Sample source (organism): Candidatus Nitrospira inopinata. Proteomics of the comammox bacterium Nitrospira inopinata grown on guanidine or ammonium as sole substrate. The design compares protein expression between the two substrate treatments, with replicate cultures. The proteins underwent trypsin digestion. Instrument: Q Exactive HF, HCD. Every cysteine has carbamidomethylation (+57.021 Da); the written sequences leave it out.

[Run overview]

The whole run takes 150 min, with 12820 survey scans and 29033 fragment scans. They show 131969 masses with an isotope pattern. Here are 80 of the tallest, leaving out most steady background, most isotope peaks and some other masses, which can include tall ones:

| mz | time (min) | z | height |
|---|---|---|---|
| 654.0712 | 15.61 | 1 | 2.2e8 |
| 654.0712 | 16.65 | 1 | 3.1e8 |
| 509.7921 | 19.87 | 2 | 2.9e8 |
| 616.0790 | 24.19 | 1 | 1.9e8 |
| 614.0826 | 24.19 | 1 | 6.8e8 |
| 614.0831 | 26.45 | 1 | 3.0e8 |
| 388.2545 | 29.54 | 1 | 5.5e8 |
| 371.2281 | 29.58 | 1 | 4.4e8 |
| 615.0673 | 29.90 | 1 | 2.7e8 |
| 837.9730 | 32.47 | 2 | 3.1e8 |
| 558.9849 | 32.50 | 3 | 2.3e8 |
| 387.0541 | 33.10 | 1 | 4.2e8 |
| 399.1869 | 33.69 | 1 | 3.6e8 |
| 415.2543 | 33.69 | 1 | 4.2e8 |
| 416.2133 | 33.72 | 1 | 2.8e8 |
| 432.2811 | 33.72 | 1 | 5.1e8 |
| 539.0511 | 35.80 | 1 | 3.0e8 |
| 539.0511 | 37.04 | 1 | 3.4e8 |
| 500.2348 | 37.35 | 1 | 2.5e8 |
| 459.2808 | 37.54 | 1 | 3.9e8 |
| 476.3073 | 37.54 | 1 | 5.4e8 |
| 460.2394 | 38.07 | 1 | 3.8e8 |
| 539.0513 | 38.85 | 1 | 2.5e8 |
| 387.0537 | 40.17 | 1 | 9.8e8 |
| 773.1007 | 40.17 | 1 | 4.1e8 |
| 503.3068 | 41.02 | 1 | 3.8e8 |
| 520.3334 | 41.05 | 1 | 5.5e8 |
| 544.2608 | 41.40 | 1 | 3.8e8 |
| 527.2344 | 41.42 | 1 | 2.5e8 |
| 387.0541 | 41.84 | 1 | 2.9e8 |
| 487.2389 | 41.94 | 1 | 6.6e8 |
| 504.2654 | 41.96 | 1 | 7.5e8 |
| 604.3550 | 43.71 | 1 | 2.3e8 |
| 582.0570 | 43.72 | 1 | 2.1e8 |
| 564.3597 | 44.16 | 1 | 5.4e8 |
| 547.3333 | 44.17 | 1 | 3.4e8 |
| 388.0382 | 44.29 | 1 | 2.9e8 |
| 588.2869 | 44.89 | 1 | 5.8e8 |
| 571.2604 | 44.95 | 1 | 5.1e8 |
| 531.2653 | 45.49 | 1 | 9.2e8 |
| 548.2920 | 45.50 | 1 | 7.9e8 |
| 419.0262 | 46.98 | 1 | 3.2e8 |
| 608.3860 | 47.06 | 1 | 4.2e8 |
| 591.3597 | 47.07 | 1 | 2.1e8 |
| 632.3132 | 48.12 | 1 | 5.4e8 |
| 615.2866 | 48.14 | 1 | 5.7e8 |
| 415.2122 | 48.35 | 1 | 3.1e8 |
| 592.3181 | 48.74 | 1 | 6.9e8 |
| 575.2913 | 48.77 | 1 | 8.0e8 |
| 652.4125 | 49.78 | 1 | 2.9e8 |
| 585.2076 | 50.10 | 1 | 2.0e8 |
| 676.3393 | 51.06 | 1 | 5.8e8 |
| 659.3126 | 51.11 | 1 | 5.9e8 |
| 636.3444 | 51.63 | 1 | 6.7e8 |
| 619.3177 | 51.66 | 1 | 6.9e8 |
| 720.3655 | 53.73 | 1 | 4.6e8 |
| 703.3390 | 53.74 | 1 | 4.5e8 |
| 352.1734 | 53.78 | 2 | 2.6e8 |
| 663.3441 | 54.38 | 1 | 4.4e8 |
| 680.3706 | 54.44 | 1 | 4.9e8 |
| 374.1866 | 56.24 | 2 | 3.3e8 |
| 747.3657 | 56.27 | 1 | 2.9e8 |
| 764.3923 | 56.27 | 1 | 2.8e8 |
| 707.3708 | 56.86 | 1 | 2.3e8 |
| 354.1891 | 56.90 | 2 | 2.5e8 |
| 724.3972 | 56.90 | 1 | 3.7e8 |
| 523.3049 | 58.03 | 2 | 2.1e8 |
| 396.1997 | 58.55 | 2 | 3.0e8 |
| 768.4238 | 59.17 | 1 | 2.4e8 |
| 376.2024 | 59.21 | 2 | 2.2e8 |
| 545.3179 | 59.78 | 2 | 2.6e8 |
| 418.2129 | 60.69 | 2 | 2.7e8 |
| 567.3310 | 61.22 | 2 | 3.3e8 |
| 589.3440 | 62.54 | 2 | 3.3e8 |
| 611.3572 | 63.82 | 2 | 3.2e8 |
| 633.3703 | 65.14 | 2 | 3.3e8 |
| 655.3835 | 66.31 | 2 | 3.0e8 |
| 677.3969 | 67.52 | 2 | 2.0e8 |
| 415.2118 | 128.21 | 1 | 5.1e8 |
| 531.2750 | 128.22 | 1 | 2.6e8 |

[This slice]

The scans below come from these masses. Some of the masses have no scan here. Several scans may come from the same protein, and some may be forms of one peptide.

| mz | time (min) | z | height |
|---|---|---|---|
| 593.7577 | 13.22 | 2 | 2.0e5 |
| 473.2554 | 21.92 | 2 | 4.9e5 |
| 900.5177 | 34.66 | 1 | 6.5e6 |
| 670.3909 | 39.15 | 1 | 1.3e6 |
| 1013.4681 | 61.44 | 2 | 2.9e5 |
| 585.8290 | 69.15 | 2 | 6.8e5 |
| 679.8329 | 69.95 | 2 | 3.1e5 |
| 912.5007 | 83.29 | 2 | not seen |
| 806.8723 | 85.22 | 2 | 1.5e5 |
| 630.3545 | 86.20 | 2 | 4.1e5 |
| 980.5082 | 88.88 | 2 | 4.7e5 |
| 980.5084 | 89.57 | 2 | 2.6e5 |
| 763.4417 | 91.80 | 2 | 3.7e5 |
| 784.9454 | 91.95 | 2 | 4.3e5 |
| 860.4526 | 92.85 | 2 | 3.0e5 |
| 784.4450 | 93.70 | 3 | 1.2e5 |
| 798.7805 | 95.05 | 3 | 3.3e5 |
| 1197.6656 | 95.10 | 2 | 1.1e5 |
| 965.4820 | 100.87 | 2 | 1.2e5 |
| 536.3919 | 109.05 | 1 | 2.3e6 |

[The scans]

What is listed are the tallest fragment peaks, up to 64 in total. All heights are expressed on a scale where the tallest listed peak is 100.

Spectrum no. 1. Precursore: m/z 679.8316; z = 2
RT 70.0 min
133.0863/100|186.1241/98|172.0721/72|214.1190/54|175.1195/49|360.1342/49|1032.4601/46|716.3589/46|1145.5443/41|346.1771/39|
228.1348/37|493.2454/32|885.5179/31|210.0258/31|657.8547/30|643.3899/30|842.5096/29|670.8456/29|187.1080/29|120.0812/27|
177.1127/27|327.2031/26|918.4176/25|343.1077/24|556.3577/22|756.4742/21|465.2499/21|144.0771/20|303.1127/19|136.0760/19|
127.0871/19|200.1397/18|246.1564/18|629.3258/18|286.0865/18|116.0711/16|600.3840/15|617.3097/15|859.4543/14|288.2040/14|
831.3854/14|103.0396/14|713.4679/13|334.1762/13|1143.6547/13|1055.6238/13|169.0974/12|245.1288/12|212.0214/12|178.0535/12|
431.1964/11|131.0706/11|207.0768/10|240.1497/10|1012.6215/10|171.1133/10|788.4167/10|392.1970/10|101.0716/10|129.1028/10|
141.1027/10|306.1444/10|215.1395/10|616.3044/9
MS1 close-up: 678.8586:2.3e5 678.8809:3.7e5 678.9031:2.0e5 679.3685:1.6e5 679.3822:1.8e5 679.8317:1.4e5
Peak assignments: 175.1195 y1 +R | 288.2040 y2 +I | 629.3258 y5 +PDE | 716.3589 y6 +S | 831.3854 y7 +D | 918.4176 y8 +S | 1032.4601 y9 +N | 1145.5443 y10 +L | 214.1190 b2 +NV | 327.2031 b3 +L | 186.1241 a2
Matches:
- NVLNSDSPDEIR - secure
Source protein: Uncharacterized protein (NITINOP_1301, A0A0S4KV62, Candidatus Nitrospira)

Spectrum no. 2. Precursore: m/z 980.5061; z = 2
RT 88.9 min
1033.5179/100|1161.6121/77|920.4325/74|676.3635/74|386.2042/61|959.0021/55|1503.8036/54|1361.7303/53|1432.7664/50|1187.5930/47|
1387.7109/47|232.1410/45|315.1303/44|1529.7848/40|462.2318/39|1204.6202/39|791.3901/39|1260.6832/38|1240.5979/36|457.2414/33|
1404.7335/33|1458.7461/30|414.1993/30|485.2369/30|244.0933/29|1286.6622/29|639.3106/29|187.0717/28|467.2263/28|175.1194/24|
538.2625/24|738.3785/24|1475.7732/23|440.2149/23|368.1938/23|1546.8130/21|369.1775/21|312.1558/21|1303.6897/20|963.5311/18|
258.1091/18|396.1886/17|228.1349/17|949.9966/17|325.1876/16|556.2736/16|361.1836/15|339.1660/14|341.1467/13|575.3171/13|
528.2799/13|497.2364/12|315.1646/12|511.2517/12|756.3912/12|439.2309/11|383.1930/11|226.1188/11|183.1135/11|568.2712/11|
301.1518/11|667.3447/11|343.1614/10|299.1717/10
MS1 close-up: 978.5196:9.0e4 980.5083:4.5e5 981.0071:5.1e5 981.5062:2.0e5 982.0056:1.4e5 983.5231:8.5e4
Peak assignments: 175.1194 y1 +R | 232.1410 y2 +G | 361.1836 y3 +E | 462.2318 y4 +T | 575.3171 y5 +I | 676.3635 y6 +T | 791.3901 y7 +D | 920.4325 y8 +E | 1033.5179 y9 +L | 1204.6202 y10 +K(+43.01) | 1303.6897 y11 +V | 1404.7335 y12 +T | 1475.7732 y13 +A | 1546.8130 y14 +A | 258.1091 b3 +AGE | 315.1303 b4 +G | 414.1993 b5 +V | 485.2369 b6 +A | 556.2736 b7 +A | 756.3912 b9 +TV | 1187.5930 y10-NH3 | 1286.6622 y11-NH3 | 1387.7109 y12-NH3 | 1458.7461 y13-NH3 | 1529.7848 y14-NH3 | 396.1886 b5-H2O | 467.2263 b6-H2O | 538.2625 b7-H2O | 639.3106 b8-H2O | 386.2042 a5 | 457.2414 a6 | 528.2799 a7 | 187.0717 internal GE | 228.1349 internal GVA | 244.0933 internal GEG | 299.1717 internal GVAA | 343.1614 internal GEGV
Matches:
- AGEGVAATVK(+43.01)LEDTITEGR - probable
Source protein: Haemolysin-type calcium binding-related domain-containing protein (NITINOP_3209, A0A0S4KVM6, Candidatus Nitrospira)

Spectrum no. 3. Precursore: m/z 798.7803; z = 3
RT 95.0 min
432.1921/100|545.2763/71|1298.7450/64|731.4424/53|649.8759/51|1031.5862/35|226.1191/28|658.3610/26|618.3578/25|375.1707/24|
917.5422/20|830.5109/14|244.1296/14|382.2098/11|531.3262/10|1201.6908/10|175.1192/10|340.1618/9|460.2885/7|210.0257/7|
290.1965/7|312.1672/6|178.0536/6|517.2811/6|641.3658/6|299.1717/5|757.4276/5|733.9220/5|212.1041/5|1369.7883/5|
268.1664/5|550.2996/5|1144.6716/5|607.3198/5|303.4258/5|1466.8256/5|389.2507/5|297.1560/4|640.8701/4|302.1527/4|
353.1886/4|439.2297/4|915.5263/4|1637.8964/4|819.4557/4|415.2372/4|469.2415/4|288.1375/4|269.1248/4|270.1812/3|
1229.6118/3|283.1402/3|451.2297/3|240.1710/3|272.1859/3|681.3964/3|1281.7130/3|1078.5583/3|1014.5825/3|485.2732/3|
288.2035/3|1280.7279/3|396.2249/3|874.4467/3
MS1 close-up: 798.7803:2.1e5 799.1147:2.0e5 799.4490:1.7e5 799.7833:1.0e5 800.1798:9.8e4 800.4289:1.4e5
Peak assignments: 175.1192 y1 +R | 288.2035 y2 +I | 389.2507 y3 +T | 460.2885 y4 +A | 531.3262 y5 +A | 618.3578 y6 +S | 731.4424 y7 +I | 830.5109 y8 +V | 917.5422 y9 +S | 1031.5862 y10 +N | 1144.6716 y11 +I | 1201.6908 y12 +G | 1298.7450 y13 +P | 649.8759 y13++ | 1369.7883 y14 +A | 1466.8256 y15 +P | 733.9220 y15++ | 1637.8964 y18 +GGG | 819.4557 y18++ | 244.1296 b2 +(+43.01)-TV | 375.1707 b3 +M | 432.1921 b4 +G | 545.2763 b5 +I | 658.3610 b6 +L | 757.4276 b7 +V | 1280.7279 y13-H2O | 1281.7130 y13-NH3 | 640.8701 y13-H2O++ | 641.3658 y13-NH3++ | 226.1191 b2-H2O | 517.2811 a5 | 212.1041 internal GGP | 268.1664 internal PGI | 269.1248 internal GGGP | 270.1812 internal LVG | 283.1402 internal GGPA | 288.1375 internal VMG | 302.1527 internal MGI | 382.2098 internal PGIN | 415.2372 internal MGIL | 469.2415 internal PGINS | 550.2996 internal PAPGIN
Matches:
- (+43.01)-TVMGILVGGGPAPGINSVISAATIR - probable
Source protein: Pyrophosphate--fructose 6-phosphate 1-phosphotransferase (pfkA, A0A0S4KQS3, Candidatus Nitrospira)

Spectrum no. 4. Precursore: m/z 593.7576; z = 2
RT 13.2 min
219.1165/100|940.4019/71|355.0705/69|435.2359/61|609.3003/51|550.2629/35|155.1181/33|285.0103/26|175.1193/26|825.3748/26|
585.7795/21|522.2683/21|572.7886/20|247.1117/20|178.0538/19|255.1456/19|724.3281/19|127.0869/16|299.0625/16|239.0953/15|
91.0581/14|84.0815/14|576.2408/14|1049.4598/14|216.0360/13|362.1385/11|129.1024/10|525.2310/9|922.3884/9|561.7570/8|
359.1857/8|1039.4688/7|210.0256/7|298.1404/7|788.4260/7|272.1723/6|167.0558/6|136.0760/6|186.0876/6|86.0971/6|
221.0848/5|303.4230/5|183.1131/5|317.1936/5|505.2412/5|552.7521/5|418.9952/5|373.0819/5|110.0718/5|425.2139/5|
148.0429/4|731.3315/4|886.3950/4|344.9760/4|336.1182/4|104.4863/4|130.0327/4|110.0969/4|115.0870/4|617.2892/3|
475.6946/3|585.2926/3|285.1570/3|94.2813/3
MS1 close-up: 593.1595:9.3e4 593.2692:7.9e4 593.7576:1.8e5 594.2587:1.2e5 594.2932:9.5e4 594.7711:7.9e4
Peak assignments: 175.1193 y1 +R | 425.2139 y3 +SY | 522.2683 y4 +P | 609.3003 y5 +S | 724.3281 y6 +D | 825.3748 y7 +T | 940.4019 y8 +D | 1039.4688 y9 +V | 247.1117 b2 +M(+15.99)V | 362.1385 b3 +D | 505.2412 y4-NH3 | 922.3884 y8-H2O | 183.1131 b2-CH4SO | 298.1404 b3-CH4SO | 219.1165 a2 | 561.7570 precursor-CH4SO++ | 136.0760 imm. Y
Matches:
- M(+15.99)VDTDSPSYR - secure
Source protein: Pyrophosphate--fructose 6-phosphate 1-phosphotransferase (pfkA, A0A0S4KQS3, Candidatus Nitrospira)

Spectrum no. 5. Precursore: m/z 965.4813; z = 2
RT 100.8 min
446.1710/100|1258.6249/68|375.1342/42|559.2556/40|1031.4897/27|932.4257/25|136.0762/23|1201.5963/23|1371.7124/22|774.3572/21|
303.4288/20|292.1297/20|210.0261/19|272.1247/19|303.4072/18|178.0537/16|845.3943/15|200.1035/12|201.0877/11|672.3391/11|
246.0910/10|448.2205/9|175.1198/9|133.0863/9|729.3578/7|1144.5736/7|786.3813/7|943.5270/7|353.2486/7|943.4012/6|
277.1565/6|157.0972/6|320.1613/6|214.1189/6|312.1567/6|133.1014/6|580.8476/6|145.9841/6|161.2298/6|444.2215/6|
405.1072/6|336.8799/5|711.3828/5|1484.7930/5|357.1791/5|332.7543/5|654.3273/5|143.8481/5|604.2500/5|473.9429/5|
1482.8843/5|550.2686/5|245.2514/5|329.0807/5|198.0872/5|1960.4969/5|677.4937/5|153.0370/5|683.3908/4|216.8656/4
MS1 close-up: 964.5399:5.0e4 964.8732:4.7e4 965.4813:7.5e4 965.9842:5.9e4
Peak assignments: 175.1198 y1 +R | 444.2215 y4 +GPD | 604.2500 y5 +C | 774.3572 y7 +GL | 845.3943 y8 +A | 932.4257 y9 +S | 1031.4897 y10 +V | 1144.5736 y11 +L | 1201.5963 y12 +G | 1258.6249 y13 +G | 1371.7124 y14 +I | 1484.7930 y15 +L | 246.0910 b2 +(+43.01)-MA | 375.1342 b3 +E | 446.1710 b4 +A | 559.2556 b5 +L | 672.3391 b6 +I | 729.3578 b7 +G | 786.3813 b8 +G | 654.3273 b6-H2O | 201.0877 internal AE | 272.1247 internal AEA
Matches:
- (+43.01)-MAEALIGGLVSAGLCGPDR - probable
Source protein: Pyrroline-5-carboxylate reductase (proC, A0A0S4KNC4, Candidatus Nitrospira)

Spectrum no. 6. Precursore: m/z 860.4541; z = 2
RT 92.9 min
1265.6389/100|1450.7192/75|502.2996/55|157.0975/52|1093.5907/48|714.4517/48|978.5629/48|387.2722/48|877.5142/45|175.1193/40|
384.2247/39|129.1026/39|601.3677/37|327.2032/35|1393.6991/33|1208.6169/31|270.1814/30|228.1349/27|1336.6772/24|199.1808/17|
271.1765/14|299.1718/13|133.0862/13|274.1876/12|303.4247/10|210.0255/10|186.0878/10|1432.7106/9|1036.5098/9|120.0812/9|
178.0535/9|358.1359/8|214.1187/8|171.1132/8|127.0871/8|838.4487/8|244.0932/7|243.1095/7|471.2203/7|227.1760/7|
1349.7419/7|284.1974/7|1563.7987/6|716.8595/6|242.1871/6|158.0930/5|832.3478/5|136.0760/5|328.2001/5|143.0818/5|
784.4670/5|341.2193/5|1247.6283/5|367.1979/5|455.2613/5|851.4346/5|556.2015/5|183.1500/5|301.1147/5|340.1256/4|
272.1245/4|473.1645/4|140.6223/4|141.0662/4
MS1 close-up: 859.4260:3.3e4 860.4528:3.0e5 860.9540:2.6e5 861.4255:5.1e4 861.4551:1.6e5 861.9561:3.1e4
Peak assignments: 175.1193 y1 +R | 274.1876 y2 +V | 387.2722 y3 +L | 502.2996 y4 +D | 601.3677 y5 +V | 714.4517 y6 +L | 877.5142 y7 +Y | 978.5629 y8 +T | 1093.5907 y9 +D | 1208.6169 y10 +D | 1265.6389 y11 +G | 1336.6772 y12 +A | 1393.6991 y13 +G | 1450.7192 y14 +G | 1563.7987 y15 +I | 157.0975 b1 +(+43.01)-L | 270.1814 b2 +I | 327.2032 b3 +G | 384.2247 b4 +G | 455.2613 b5 +A | 158.0930 y1-NH3 | 1247.6283 y11-H2O | 1432.7106 y14-H2O | 716.8595 y14-H2O++ | 129.1026 a1 | 242.1871 a2 | 171.1132 internal IG | 186.0878 internal GGA | 228.1349 internal IGG | 243.1095 internal GGAG | 244.0932 internal AGD | 299.1718 internal IGGA | 301.1147 internal GAGD | 136.0760 imm. Y
Matches:
- (+43.01)-LIGGAGDDTYLVDLVR - probable
Source protein: Haemolysin-type calcium binding-related domain-containing protein (NITINOP_3209, A0A0S4KVM6, Candidatus Nitrospira)

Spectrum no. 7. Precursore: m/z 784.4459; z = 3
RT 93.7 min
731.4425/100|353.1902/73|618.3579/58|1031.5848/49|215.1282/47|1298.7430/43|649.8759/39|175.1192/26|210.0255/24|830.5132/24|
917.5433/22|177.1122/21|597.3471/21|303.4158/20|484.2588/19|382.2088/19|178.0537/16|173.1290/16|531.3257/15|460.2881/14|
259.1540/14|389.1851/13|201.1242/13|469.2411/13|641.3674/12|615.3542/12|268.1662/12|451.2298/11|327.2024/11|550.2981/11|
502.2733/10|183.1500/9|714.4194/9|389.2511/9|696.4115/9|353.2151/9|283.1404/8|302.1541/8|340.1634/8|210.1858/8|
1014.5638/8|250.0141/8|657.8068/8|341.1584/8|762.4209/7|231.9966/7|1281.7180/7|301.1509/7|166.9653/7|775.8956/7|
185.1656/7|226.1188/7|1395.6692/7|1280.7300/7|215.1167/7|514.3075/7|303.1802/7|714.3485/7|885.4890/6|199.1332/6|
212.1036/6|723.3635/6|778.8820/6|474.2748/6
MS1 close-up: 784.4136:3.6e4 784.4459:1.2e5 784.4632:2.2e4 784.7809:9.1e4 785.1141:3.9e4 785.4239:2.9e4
Relative to scan 3, the neutral mass is about 43.00 Da lighter. Shared peaks include that scan's y5, y6, y7, y8, y9, y10, y13 and y13++. Shifted by that mass: that scan's b2 to 201.1242, b4 to 389.1851, b5 to 502.2733, b6 to 615.3542, b7 to 714.4194.
Peak assignments: 175.1192 y1 +R | 389.2511 y3 +TI | 460.2881 y4 +A | 531.3257 y5 +A | 618.3579 y6 +S | 731.4425 y7 +I | 830.5132 y8 +V | 917.5433 y9 +S | 1031.5848 y10 +N | 1298.7430 y13 +PGI | 649.8759 y13++ | 201.1242 b2 +TV | 389.1851 b4 +MG | 502.2733 b5 +I | 615.3542 b6 +L | 714.4194 b7 +V | 885.4890 b10 +GGG | 1014.5638 y10-NH3 | 1280.7300 y13-H2O | 1281.7180 y13-NH3 | 641.3674 y13-NH3++ | 484.2588 b5-H2O | 597.3471 b6-H2O | 696.4115 b7-H2O | 173.1290 a2 | 474.2748 a5 | 212.1036 internal GGP | 226.1188 internal GPA | 268.1662 internal PGI | 283.1404 internal GGPA | 301.1509 internal NSV | 302.1541 internal MGI | 327.2024 internal LVGG | 382.2088 internal PGIN | 469.2411 internal PGINS | 550.2981 internal PAPGIN
Matches:
- TVMGILVGGGPAPGINSVISAATIR - secure
Source protein: Pyrophosphate--fructose 6-phosphate 1-phosphotransferase (pfkA, A0A0S4KQS3, Candidatus Nitrospira)

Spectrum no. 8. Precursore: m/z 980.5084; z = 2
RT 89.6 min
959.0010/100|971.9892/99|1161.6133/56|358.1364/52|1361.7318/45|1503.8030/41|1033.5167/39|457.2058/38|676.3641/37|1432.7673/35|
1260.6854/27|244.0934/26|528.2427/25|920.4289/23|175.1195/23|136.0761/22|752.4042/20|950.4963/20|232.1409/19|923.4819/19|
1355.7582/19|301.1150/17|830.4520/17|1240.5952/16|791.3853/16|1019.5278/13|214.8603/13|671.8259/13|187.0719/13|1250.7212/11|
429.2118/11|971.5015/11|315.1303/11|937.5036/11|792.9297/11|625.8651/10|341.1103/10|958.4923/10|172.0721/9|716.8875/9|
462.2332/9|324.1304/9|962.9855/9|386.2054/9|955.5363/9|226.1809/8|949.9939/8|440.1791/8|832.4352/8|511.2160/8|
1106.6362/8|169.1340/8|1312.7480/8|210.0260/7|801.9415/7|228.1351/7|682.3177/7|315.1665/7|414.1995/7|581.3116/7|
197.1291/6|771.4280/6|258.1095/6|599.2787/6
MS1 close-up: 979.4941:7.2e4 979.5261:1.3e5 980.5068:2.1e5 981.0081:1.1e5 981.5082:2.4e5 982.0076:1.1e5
The same precursor as scan 2. A modification may sit on another residue here, which would move the fragments between the two sites. Recurring here: that scan's y1, y2, y4, y6, y7, y8 and y9.
Peak assignments: 175.1195 y1 +R | 232.1409 y2 +G | 462.2332 y4 +TE | 676.3641 y6 +TI | 791.3853 y7 +D | 920.4289 y8 +E | 1033.5167 y9 +L | 1161.6133 y10 +K | 581.3116 y10++ | 1260.6854 y11 +V | 1361.7318 y12 +T | 1432.7673 y13 +A | 716.8875 y13++ | 1503.8030 y14 +A | 752.4042 y14++ | 801.9415 y15++ +V | 830.4520 y16++ +G | 923.4819 y18++ +GE | 172.0721 b2 +(+43.01)-AG | 301.1150 b3 +E | 358.1364 b4 +G | 457.2058 b5 +V | 528.2427 b6 +A | 599.2787 b7 +A | 792.9297 y15-H2O++ | 682.3177 b8-H2O | 429.2118 a5 | 971.5015 precursor-H2O++ | 971.9892 precursor-NH3++ | 187.0719 internal GE | 228.1351 internal GVA | 244.0934 internal GEG
Matches:
- (+43.01)-AGEGVAATVKLEDTITEGR - probable
Source protein: Haemolysin-type calcium binding-related domain-containing protein (NITINOP_3209, A0A0S4KVM6, Candidatus Nitrospira)

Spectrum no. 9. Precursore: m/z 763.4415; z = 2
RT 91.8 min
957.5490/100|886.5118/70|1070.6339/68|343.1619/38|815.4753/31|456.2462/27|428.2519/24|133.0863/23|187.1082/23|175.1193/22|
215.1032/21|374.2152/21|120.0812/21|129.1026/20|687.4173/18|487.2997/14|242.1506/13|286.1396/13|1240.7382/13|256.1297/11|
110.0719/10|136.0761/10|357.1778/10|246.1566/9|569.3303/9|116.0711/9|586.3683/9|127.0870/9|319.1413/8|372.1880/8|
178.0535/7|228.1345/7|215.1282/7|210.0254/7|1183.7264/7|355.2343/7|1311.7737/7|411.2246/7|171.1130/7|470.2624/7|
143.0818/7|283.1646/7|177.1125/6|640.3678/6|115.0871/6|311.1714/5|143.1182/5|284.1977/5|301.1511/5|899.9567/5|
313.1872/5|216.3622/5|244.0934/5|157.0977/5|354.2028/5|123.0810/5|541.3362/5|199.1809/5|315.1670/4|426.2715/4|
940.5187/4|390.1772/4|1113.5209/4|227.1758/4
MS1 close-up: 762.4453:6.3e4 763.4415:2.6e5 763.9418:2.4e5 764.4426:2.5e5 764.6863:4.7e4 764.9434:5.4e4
Peak assignments: 175.1193 y1 +R | 246.1566 y2 +A | 374.2152 y4 +GA | 487.2997 y5 +L | 586.3683 y6 +V | 687.4173 y7 +T | 815.4753 y8 +Q | 886.5118 y9 +A | 957.5490 y10 +A | 1070.6339 y11 +L | 1183.7264 y12 +L | 1240.7382 y13 +G | 1311.7737 y14 +A | 215.1032 b2 +DV | 286.1396 b3 +A | 343.1619 b4 +G | 456.2462 b5 +L | 569.3303 b6 +L | 640.3678 b7 +A | 940.5187 b10 +AQT | 187.1082 a2 | 315.1670 a4 | 428.2519 a5 | 541.3362 a6 | 115.0871 internal AA-CO | 143.0818 internal AA | 143.1182 internal VA-CO | 171.1130 internal VA | 199.1809 internal LL-CO | 227.1758 internal LL | 228.1345 internal VAG | 242.1506 internal AGL | 284.1977 internal GLL | 301.1511 internal AQT | 313.1872 internal LGAA | 355.2343 internal AGLL | 372.1880 internal AAQT
Matches:
- DVAGLLAAQTVLGAAR - secure
Source protein: Pyrroline-5-carboxylate reductase (proC, A0A0S4KNC4, Candidatus Nitrospira)

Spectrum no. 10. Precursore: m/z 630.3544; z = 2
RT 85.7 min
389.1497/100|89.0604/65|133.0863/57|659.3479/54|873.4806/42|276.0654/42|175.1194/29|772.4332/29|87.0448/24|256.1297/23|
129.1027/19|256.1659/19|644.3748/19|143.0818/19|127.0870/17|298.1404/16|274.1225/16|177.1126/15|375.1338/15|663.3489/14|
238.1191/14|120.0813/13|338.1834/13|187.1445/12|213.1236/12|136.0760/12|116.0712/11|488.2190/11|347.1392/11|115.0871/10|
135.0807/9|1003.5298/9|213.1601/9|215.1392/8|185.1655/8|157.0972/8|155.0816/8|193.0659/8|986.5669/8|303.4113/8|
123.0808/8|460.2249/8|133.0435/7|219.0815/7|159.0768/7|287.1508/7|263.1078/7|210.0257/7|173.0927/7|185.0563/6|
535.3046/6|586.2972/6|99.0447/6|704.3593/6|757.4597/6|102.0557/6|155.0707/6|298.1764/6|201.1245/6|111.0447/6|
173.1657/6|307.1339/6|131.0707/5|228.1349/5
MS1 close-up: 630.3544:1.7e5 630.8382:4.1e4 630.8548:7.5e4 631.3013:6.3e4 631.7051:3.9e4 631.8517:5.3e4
Peak assignments: 175.1194 y1 +R | 659.3479 y6 | 772.4332 y7 +L | 873.4806 y8 +T | 986.5669 y9 +L | 173.0927 b2 +AT | 535.3046 y10-H2O++ | 155.0816 b2-H2O | 256.1297 b3-H2O | 102.0557 imm. E
Matches:
- ATTLTLGANLER - secure
Source protein: Haemolysin-type calcium binding-related domain-containing protein (NITINOP_3209, A0A0S4KVM6, Candidatus Nitrospira)

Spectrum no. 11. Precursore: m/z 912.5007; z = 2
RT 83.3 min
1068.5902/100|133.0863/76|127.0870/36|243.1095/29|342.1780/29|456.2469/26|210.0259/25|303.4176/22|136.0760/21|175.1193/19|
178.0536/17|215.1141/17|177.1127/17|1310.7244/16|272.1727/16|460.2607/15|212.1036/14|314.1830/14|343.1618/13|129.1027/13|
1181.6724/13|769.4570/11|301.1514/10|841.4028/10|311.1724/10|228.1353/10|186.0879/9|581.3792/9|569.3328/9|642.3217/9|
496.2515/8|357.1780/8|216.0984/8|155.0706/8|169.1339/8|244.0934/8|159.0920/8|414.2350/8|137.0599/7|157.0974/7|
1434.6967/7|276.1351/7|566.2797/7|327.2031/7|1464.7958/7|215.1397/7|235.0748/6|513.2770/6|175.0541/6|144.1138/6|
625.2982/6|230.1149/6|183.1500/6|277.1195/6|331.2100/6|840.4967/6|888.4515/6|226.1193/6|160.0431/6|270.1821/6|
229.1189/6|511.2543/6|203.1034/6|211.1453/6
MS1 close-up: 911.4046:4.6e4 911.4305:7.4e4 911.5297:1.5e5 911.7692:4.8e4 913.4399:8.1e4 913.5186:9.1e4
Peak assignments: 175.1193 y1 +R | 272.1727 y2 +P | 1310.7244 y12 | 244.0934 b3 +ADG | 343.1618 b4 +V | 216.0984 a3
Matches:
- ADGVAVVAEGVIEILDPR as its M+1 isotope - uncertain
- RPVHFSNRQTGRVNR - outside chance
Source protein: Pyrophosphate--fructose 6-phosphate 1-phosphotransferase (pfkA, A0A0S4KQS3, Candidatus Nitrospira), if the peptide is right

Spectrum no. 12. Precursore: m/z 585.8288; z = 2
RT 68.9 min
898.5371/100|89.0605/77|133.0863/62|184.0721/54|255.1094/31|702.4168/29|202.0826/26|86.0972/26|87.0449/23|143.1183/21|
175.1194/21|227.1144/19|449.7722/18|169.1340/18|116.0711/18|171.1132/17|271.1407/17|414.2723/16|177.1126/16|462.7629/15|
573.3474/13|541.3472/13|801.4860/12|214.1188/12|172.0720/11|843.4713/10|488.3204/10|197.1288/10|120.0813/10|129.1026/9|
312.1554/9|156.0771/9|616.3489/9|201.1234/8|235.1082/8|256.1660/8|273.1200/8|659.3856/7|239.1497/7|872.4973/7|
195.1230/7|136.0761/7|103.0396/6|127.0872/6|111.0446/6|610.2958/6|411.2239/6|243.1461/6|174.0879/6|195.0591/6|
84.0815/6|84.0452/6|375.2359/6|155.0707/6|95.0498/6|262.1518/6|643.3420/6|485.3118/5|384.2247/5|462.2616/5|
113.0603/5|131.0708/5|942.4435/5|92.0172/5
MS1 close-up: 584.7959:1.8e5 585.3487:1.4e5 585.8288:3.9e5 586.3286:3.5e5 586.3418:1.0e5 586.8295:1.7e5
Peak assignments: 175.1194 y1 +R | 262.1518 y2 +S | 375.2359 y3 +L | 488.3204 y4 +I | 702.4168 y6 +DV | 801.4860 y7 +V | 898.5371 y8 +P | 449.7722 y8++ | 202.0826 b2 +(+43.01)-GT | 273.1200 b3 +A | 184.0721 b2-H2O | 255.1094 b3-H2O | 174.0879 a2 | 312.1554 internal PVD | 411.2239 internal PVDV | 86.0972 imm. L/I
Matches:
- (+43.01)-GTAPVDVILSR - favoured
Source protein: Haemolysin-type calcium binding-related domain-containing protein (NITINOP_3209, A0A0S4KVM6, Candidatus Nitrospira), if the peptide is right

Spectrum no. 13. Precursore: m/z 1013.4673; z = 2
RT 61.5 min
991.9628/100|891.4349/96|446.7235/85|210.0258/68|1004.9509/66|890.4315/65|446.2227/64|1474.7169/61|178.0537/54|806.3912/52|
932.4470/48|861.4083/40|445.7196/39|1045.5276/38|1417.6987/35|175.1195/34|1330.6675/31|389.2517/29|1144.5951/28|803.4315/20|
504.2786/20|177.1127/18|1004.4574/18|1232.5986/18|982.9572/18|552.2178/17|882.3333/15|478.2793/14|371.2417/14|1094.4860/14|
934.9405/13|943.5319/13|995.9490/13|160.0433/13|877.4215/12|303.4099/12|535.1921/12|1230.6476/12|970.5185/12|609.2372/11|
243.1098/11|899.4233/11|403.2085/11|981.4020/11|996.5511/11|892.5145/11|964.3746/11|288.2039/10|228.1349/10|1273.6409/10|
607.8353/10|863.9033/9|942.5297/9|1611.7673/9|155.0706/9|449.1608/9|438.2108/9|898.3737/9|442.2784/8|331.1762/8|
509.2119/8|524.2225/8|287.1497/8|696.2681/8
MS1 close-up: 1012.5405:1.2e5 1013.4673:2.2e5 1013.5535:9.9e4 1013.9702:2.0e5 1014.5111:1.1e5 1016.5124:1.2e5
Peak assignments: 175.1195 y1 +R | 288.2039 y2 +I | 389.2517 y3 +T | 504.2786 y4 +D | 861.4083 y9 | 932.4470 y10 +A | 1045.5276 y11 +I | 1144.5951 y12 +V | 1273.6409 y13 +E | 1330.6675 y14 +G | 1417.6987 y15 +S | 1474.7169 y16 +G | 1611.7673 y17 +H | 806.3912 y17++ | 863.9033 y18++ +D | 899.4233 y19++ +A | 934.9405 y20++ +A | 552.2178 b5 | 609.2372 b6 +G | 696.2681 b7 +S | 882.3333 b9 +GE | 981.4020 b10 +V | 1094.4860 b11 +I | 371.2417 y3-H2O | 535.1921 b5-NH3 | 964.3746 b10-NH3 | 524.2225 a5 | 1004.4574 precursor-H2O++ | 1004.9509 precursor-NH3++ | 243.1098 internal GGAG
Matches:
- (+43.01)-NAADHGSGEVIAGGAGDDTIR - favoured
Source protein: Haemolysin-type calcium binding-related domain-containing protein (NITINOP_3209, A0A0S4KVM6, Candidatus Nitrospira), if the peptide is right

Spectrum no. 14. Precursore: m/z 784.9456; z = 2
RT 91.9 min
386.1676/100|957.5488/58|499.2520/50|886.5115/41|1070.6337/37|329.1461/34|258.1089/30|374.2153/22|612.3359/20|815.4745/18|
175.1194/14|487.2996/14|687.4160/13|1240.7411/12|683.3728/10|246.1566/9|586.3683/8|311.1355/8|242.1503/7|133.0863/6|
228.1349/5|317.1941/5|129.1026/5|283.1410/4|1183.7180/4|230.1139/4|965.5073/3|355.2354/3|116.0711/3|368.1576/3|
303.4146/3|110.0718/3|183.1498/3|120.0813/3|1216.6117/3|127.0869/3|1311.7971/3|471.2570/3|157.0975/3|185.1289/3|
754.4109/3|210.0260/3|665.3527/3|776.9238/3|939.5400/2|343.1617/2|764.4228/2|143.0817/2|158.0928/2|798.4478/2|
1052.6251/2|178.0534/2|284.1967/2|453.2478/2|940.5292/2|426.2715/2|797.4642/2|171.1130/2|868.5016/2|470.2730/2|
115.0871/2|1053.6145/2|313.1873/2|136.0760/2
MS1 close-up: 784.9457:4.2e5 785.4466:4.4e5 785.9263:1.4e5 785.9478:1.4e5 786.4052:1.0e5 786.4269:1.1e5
Compared with scan 9, the neutral mass is about 43.01 Da heavier. Shared peaks include scan 9's y6, y7, y8, y9, y10, y11, y12 and y13. Shifted by that mass: scan 9's b2 to 258.1089, b3 to 329.1461, b4 to 386.1676, b5 to 499.2520, b6 to 612.3359.
Peak assignments: 175.1194 y1 +R | 246.1566 y2 +A | 317.1941 y3 +A | 374.2153 y4 +G | 487.2996 y5 +L | 586.3683 y6 +V | 687.4160 y7 +T | 815.4745 y8 +Q | 886.5115 y9 +A | 957.5488 y10 +A | 1070.6337 y11 +L | 1183.7180 y12 +L | 1240.7411 y13 +G | 258.1089 b2 +(+43.01)-DV | 329.1461 b3 +A | 386.1676 b4 +G | 499.2520 b5 +L | 612.3359 b6 +L | 683.3728 b7 +A | 754.4109 b8 +A | 158.0928 y1-NH3 | 470.2730 y5-NH3 | 797.4642 y8-H2O | 798.4478 y8-NH3 | 868.5016 y9-H2O | 939.5400 y10-H2O | 940.5292 y10-NH3 | 1052.6251 y11-H2O | 1053.6145 y11-NH3 | 311.1355 b3-H2O | 368.1576 b4-H2O | 965.5073 b10-H2O | 230.1139 a2 | 471.2570 a5 | 115.0871 internal AA-CO | 143.0817 internal AA | 171.1130 internal VA | 185.1289 internal LA | 228.1349 internal VAG | 242.1503 internal AGL | 284.1967 internal GLL | 313.1873 internal LGAA | 355.2354 internal AGLL
Matches:
- (+43.01)-DVAGLLAAQTVLGAAR - probable
Source protein: Pyrroline-5-carboxylate reductase (proC, A0A0S4KNC4, Candidatus Nitrospira)

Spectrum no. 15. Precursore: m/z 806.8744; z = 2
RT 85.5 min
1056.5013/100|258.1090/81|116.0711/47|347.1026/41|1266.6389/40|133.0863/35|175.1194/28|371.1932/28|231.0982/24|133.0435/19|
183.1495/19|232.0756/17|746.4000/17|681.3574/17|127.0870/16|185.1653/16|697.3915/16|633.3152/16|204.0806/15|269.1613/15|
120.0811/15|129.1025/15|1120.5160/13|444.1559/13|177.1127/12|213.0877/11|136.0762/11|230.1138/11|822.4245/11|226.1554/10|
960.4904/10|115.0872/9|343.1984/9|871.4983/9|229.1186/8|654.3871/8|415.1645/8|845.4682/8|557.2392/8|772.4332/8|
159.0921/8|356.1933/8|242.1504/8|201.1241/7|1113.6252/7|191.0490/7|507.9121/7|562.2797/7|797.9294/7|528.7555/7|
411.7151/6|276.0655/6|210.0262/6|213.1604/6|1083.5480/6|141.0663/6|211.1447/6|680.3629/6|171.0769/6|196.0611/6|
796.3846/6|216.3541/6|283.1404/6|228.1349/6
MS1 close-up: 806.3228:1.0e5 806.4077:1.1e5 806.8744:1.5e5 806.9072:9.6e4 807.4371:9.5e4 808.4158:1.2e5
Peak assignments: 175.1194 y1 +R | 681.3574 y5 | 796.3846 y6 +D | 1056.5013 y8 +PY | 528.7555 y8++ | 1266.6389 y10 +PI | 232.0756 b2 +CA | 347.1026 b3 +D | 444.1559 b4 +P | 557.2392 b5 +I | 133.0435 a1 | 204.0806 a2 | 136.0762 imm. Y
Matches:
- CADPIPYDIEYTR - secure
Source protein: Pyrophosphate--fructose 6-phosphate 1-phosphotransferase (pfkA, A0A0S4KQS3, Candidatus Nitrospira)

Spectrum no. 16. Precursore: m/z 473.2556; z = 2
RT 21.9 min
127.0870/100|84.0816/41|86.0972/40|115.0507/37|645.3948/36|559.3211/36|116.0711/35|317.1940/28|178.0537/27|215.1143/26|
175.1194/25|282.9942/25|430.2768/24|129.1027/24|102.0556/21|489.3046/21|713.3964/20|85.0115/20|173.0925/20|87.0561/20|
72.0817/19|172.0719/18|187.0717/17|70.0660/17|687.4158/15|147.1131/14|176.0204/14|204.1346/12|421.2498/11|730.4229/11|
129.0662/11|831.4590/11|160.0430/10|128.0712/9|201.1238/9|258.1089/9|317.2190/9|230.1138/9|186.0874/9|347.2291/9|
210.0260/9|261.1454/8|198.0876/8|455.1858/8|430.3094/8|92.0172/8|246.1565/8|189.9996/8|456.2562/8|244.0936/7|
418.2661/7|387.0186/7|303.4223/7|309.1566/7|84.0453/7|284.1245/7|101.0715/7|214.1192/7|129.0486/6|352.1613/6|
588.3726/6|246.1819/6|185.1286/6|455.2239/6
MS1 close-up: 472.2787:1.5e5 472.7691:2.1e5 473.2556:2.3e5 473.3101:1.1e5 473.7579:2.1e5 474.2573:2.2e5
Compared with scan 8, this peptide measures about 1014.51 Da lighter. Shared peaks include that scan's b2. Moved by the same mass: scan 8's y10 to 147.1131 (y1 here), y11 to 246.1819 (y2 here), y12 to 347.2291 (y3 here), y13 to 418.2661 (y4 here), y14 to 489.3046 (y5 here).
Peak assignments: 147.1131 y1 +K | 246.1819 y2 +V | 347.2291 y3 +T | 418.2661 y4 +A | 489.3046 y5 +A | 588.3726 y6 +V | 645.3948 y7 +G | 831.4590 y9 +GE | 115.0507 b1 +(+43.01)-A | 172.0719 b2 +G | 129.1027 y1-H2O | 87.0561 a1 | 72.0817 imm. V | 84.0453 imm. E-H2O | 84.0816 imm. K-NH3 | 102.0556 imm. E
Matches:
- (+43.01)-AGEGVAATVK - probable
Source protein: Haemolysin-type calcium binding-related domain-containing protein (NITINOP_3209, A0A0S4KVM6, Candidatus Nitrospira)

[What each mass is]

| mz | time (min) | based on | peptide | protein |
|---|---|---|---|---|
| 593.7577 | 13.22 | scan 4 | M(+15.99)VDTDSPSYR | pfkA |
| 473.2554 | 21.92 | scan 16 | (+43.01)-AGEGVAATVK | Haemolysin-type calcium binding-related domain-containing protein (A0A0S4KVM6) |
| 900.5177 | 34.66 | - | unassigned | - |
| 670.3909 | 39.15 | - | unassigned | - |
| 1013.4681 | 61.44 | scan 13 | (+43.01)-NAADHGSGEVIAGGAGDDTIR (uncertain) | Haemolysin-type calcium binding-related domain-containing protein (A0A0S4KVM6), if the peptide is right |
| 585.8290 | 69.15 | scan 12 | (+43.01)-GTAPVDVILSR (uncertain) | Haemolysin-type calcium binding-related domain-containing protein (A0A0S4KVM6), if the peptide is right |
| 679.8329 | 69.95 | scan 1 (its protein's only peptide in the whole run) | NVLNSDSPDEIR | Uncharacterized protein (A0A0S4KV62) (rests on one peptide) |
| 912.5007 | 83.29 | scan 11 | ADGVAVVAEGVIEILDPR as its M+1 isotope (uncertain) | pfkA, if the peptide is right |
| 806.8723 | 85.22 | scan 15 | CADPIPYDIEYTR | pfkA |
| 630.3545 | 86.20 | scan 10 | ATTLTLGANLER | Haemolysin-type calcium binding-related domain-containing protein (A0A0S4KVM6) |
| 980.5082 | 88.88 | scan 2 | AGEGVAATVK(+43.01)LEDTITEGR | Haemolysin-type calcium binding-related domain-containing protein (A0A0S4KVM6) |
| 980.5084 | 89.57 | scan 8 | (+43.01)-AGEGVAATVKLEDTITEGR | Haemolysin-type calcium binding-related domain-containing protein (A0A0S4KVM6) |
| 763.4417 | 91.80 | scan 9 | DVAGLLAAQTVLGAAR | proC |
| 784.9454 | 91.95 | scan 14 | (+43.01)-DVAGLLAAQTVLGAAR | proC |
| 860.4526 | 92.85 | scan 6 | (+43.01)-LIGGAGDDTYLVDLVR | Haemolysin-type calcium binding-related domain-containing protein (A0A0S4KVM6) |
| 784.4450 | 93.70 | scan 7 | TVMGILVGGGPAPGINSVISAATIR | pfkA |
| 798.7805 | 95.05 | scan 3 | (+43.01)-TVMGILVGGGPAPGINSVISAATIR | pfkA |
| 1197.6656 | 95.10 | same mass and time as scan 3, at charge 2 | (+43.01)-TVMGILVGGGPAPGINSVISAATIR | pfkA |
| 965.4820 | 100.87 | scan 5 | (+43.01)-MAEALIGGLVSAGLCGPDR | proC |
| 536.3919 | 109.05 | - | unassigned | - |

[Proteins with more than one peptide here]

- Scans 2, 6, 8, 10 and 16: 4 peptides of Haemolysin-type calcium binding-related domain-containing protein (NITINOP_3209, A0A0S4KVM6, Candidatus Nitrospira). These scans cover residues 601-635 and 654-665 of its 863 residues. Scans 12 and 13 may belong here too.
- Scans 3, 4, 7 and 15: 3 peptides of Pyrophosphate--fructose 6-phosphate 1-phosphotransferase (pfkA, A0A0S4KQS3, Candidatus Nitrospira). These scans cover residues 7-31, 307-319 and 365-374 of its 416 residues. Scan 11 may belong here too.
- Scans 5, 9 and 14: 2 peptides of Pyrroline-5-carboxylate reductase (proC, A0A0S4KNC4, Candidatus Nitrospira). These scans cover residues 18-36 and 202-217 of its 272 residues.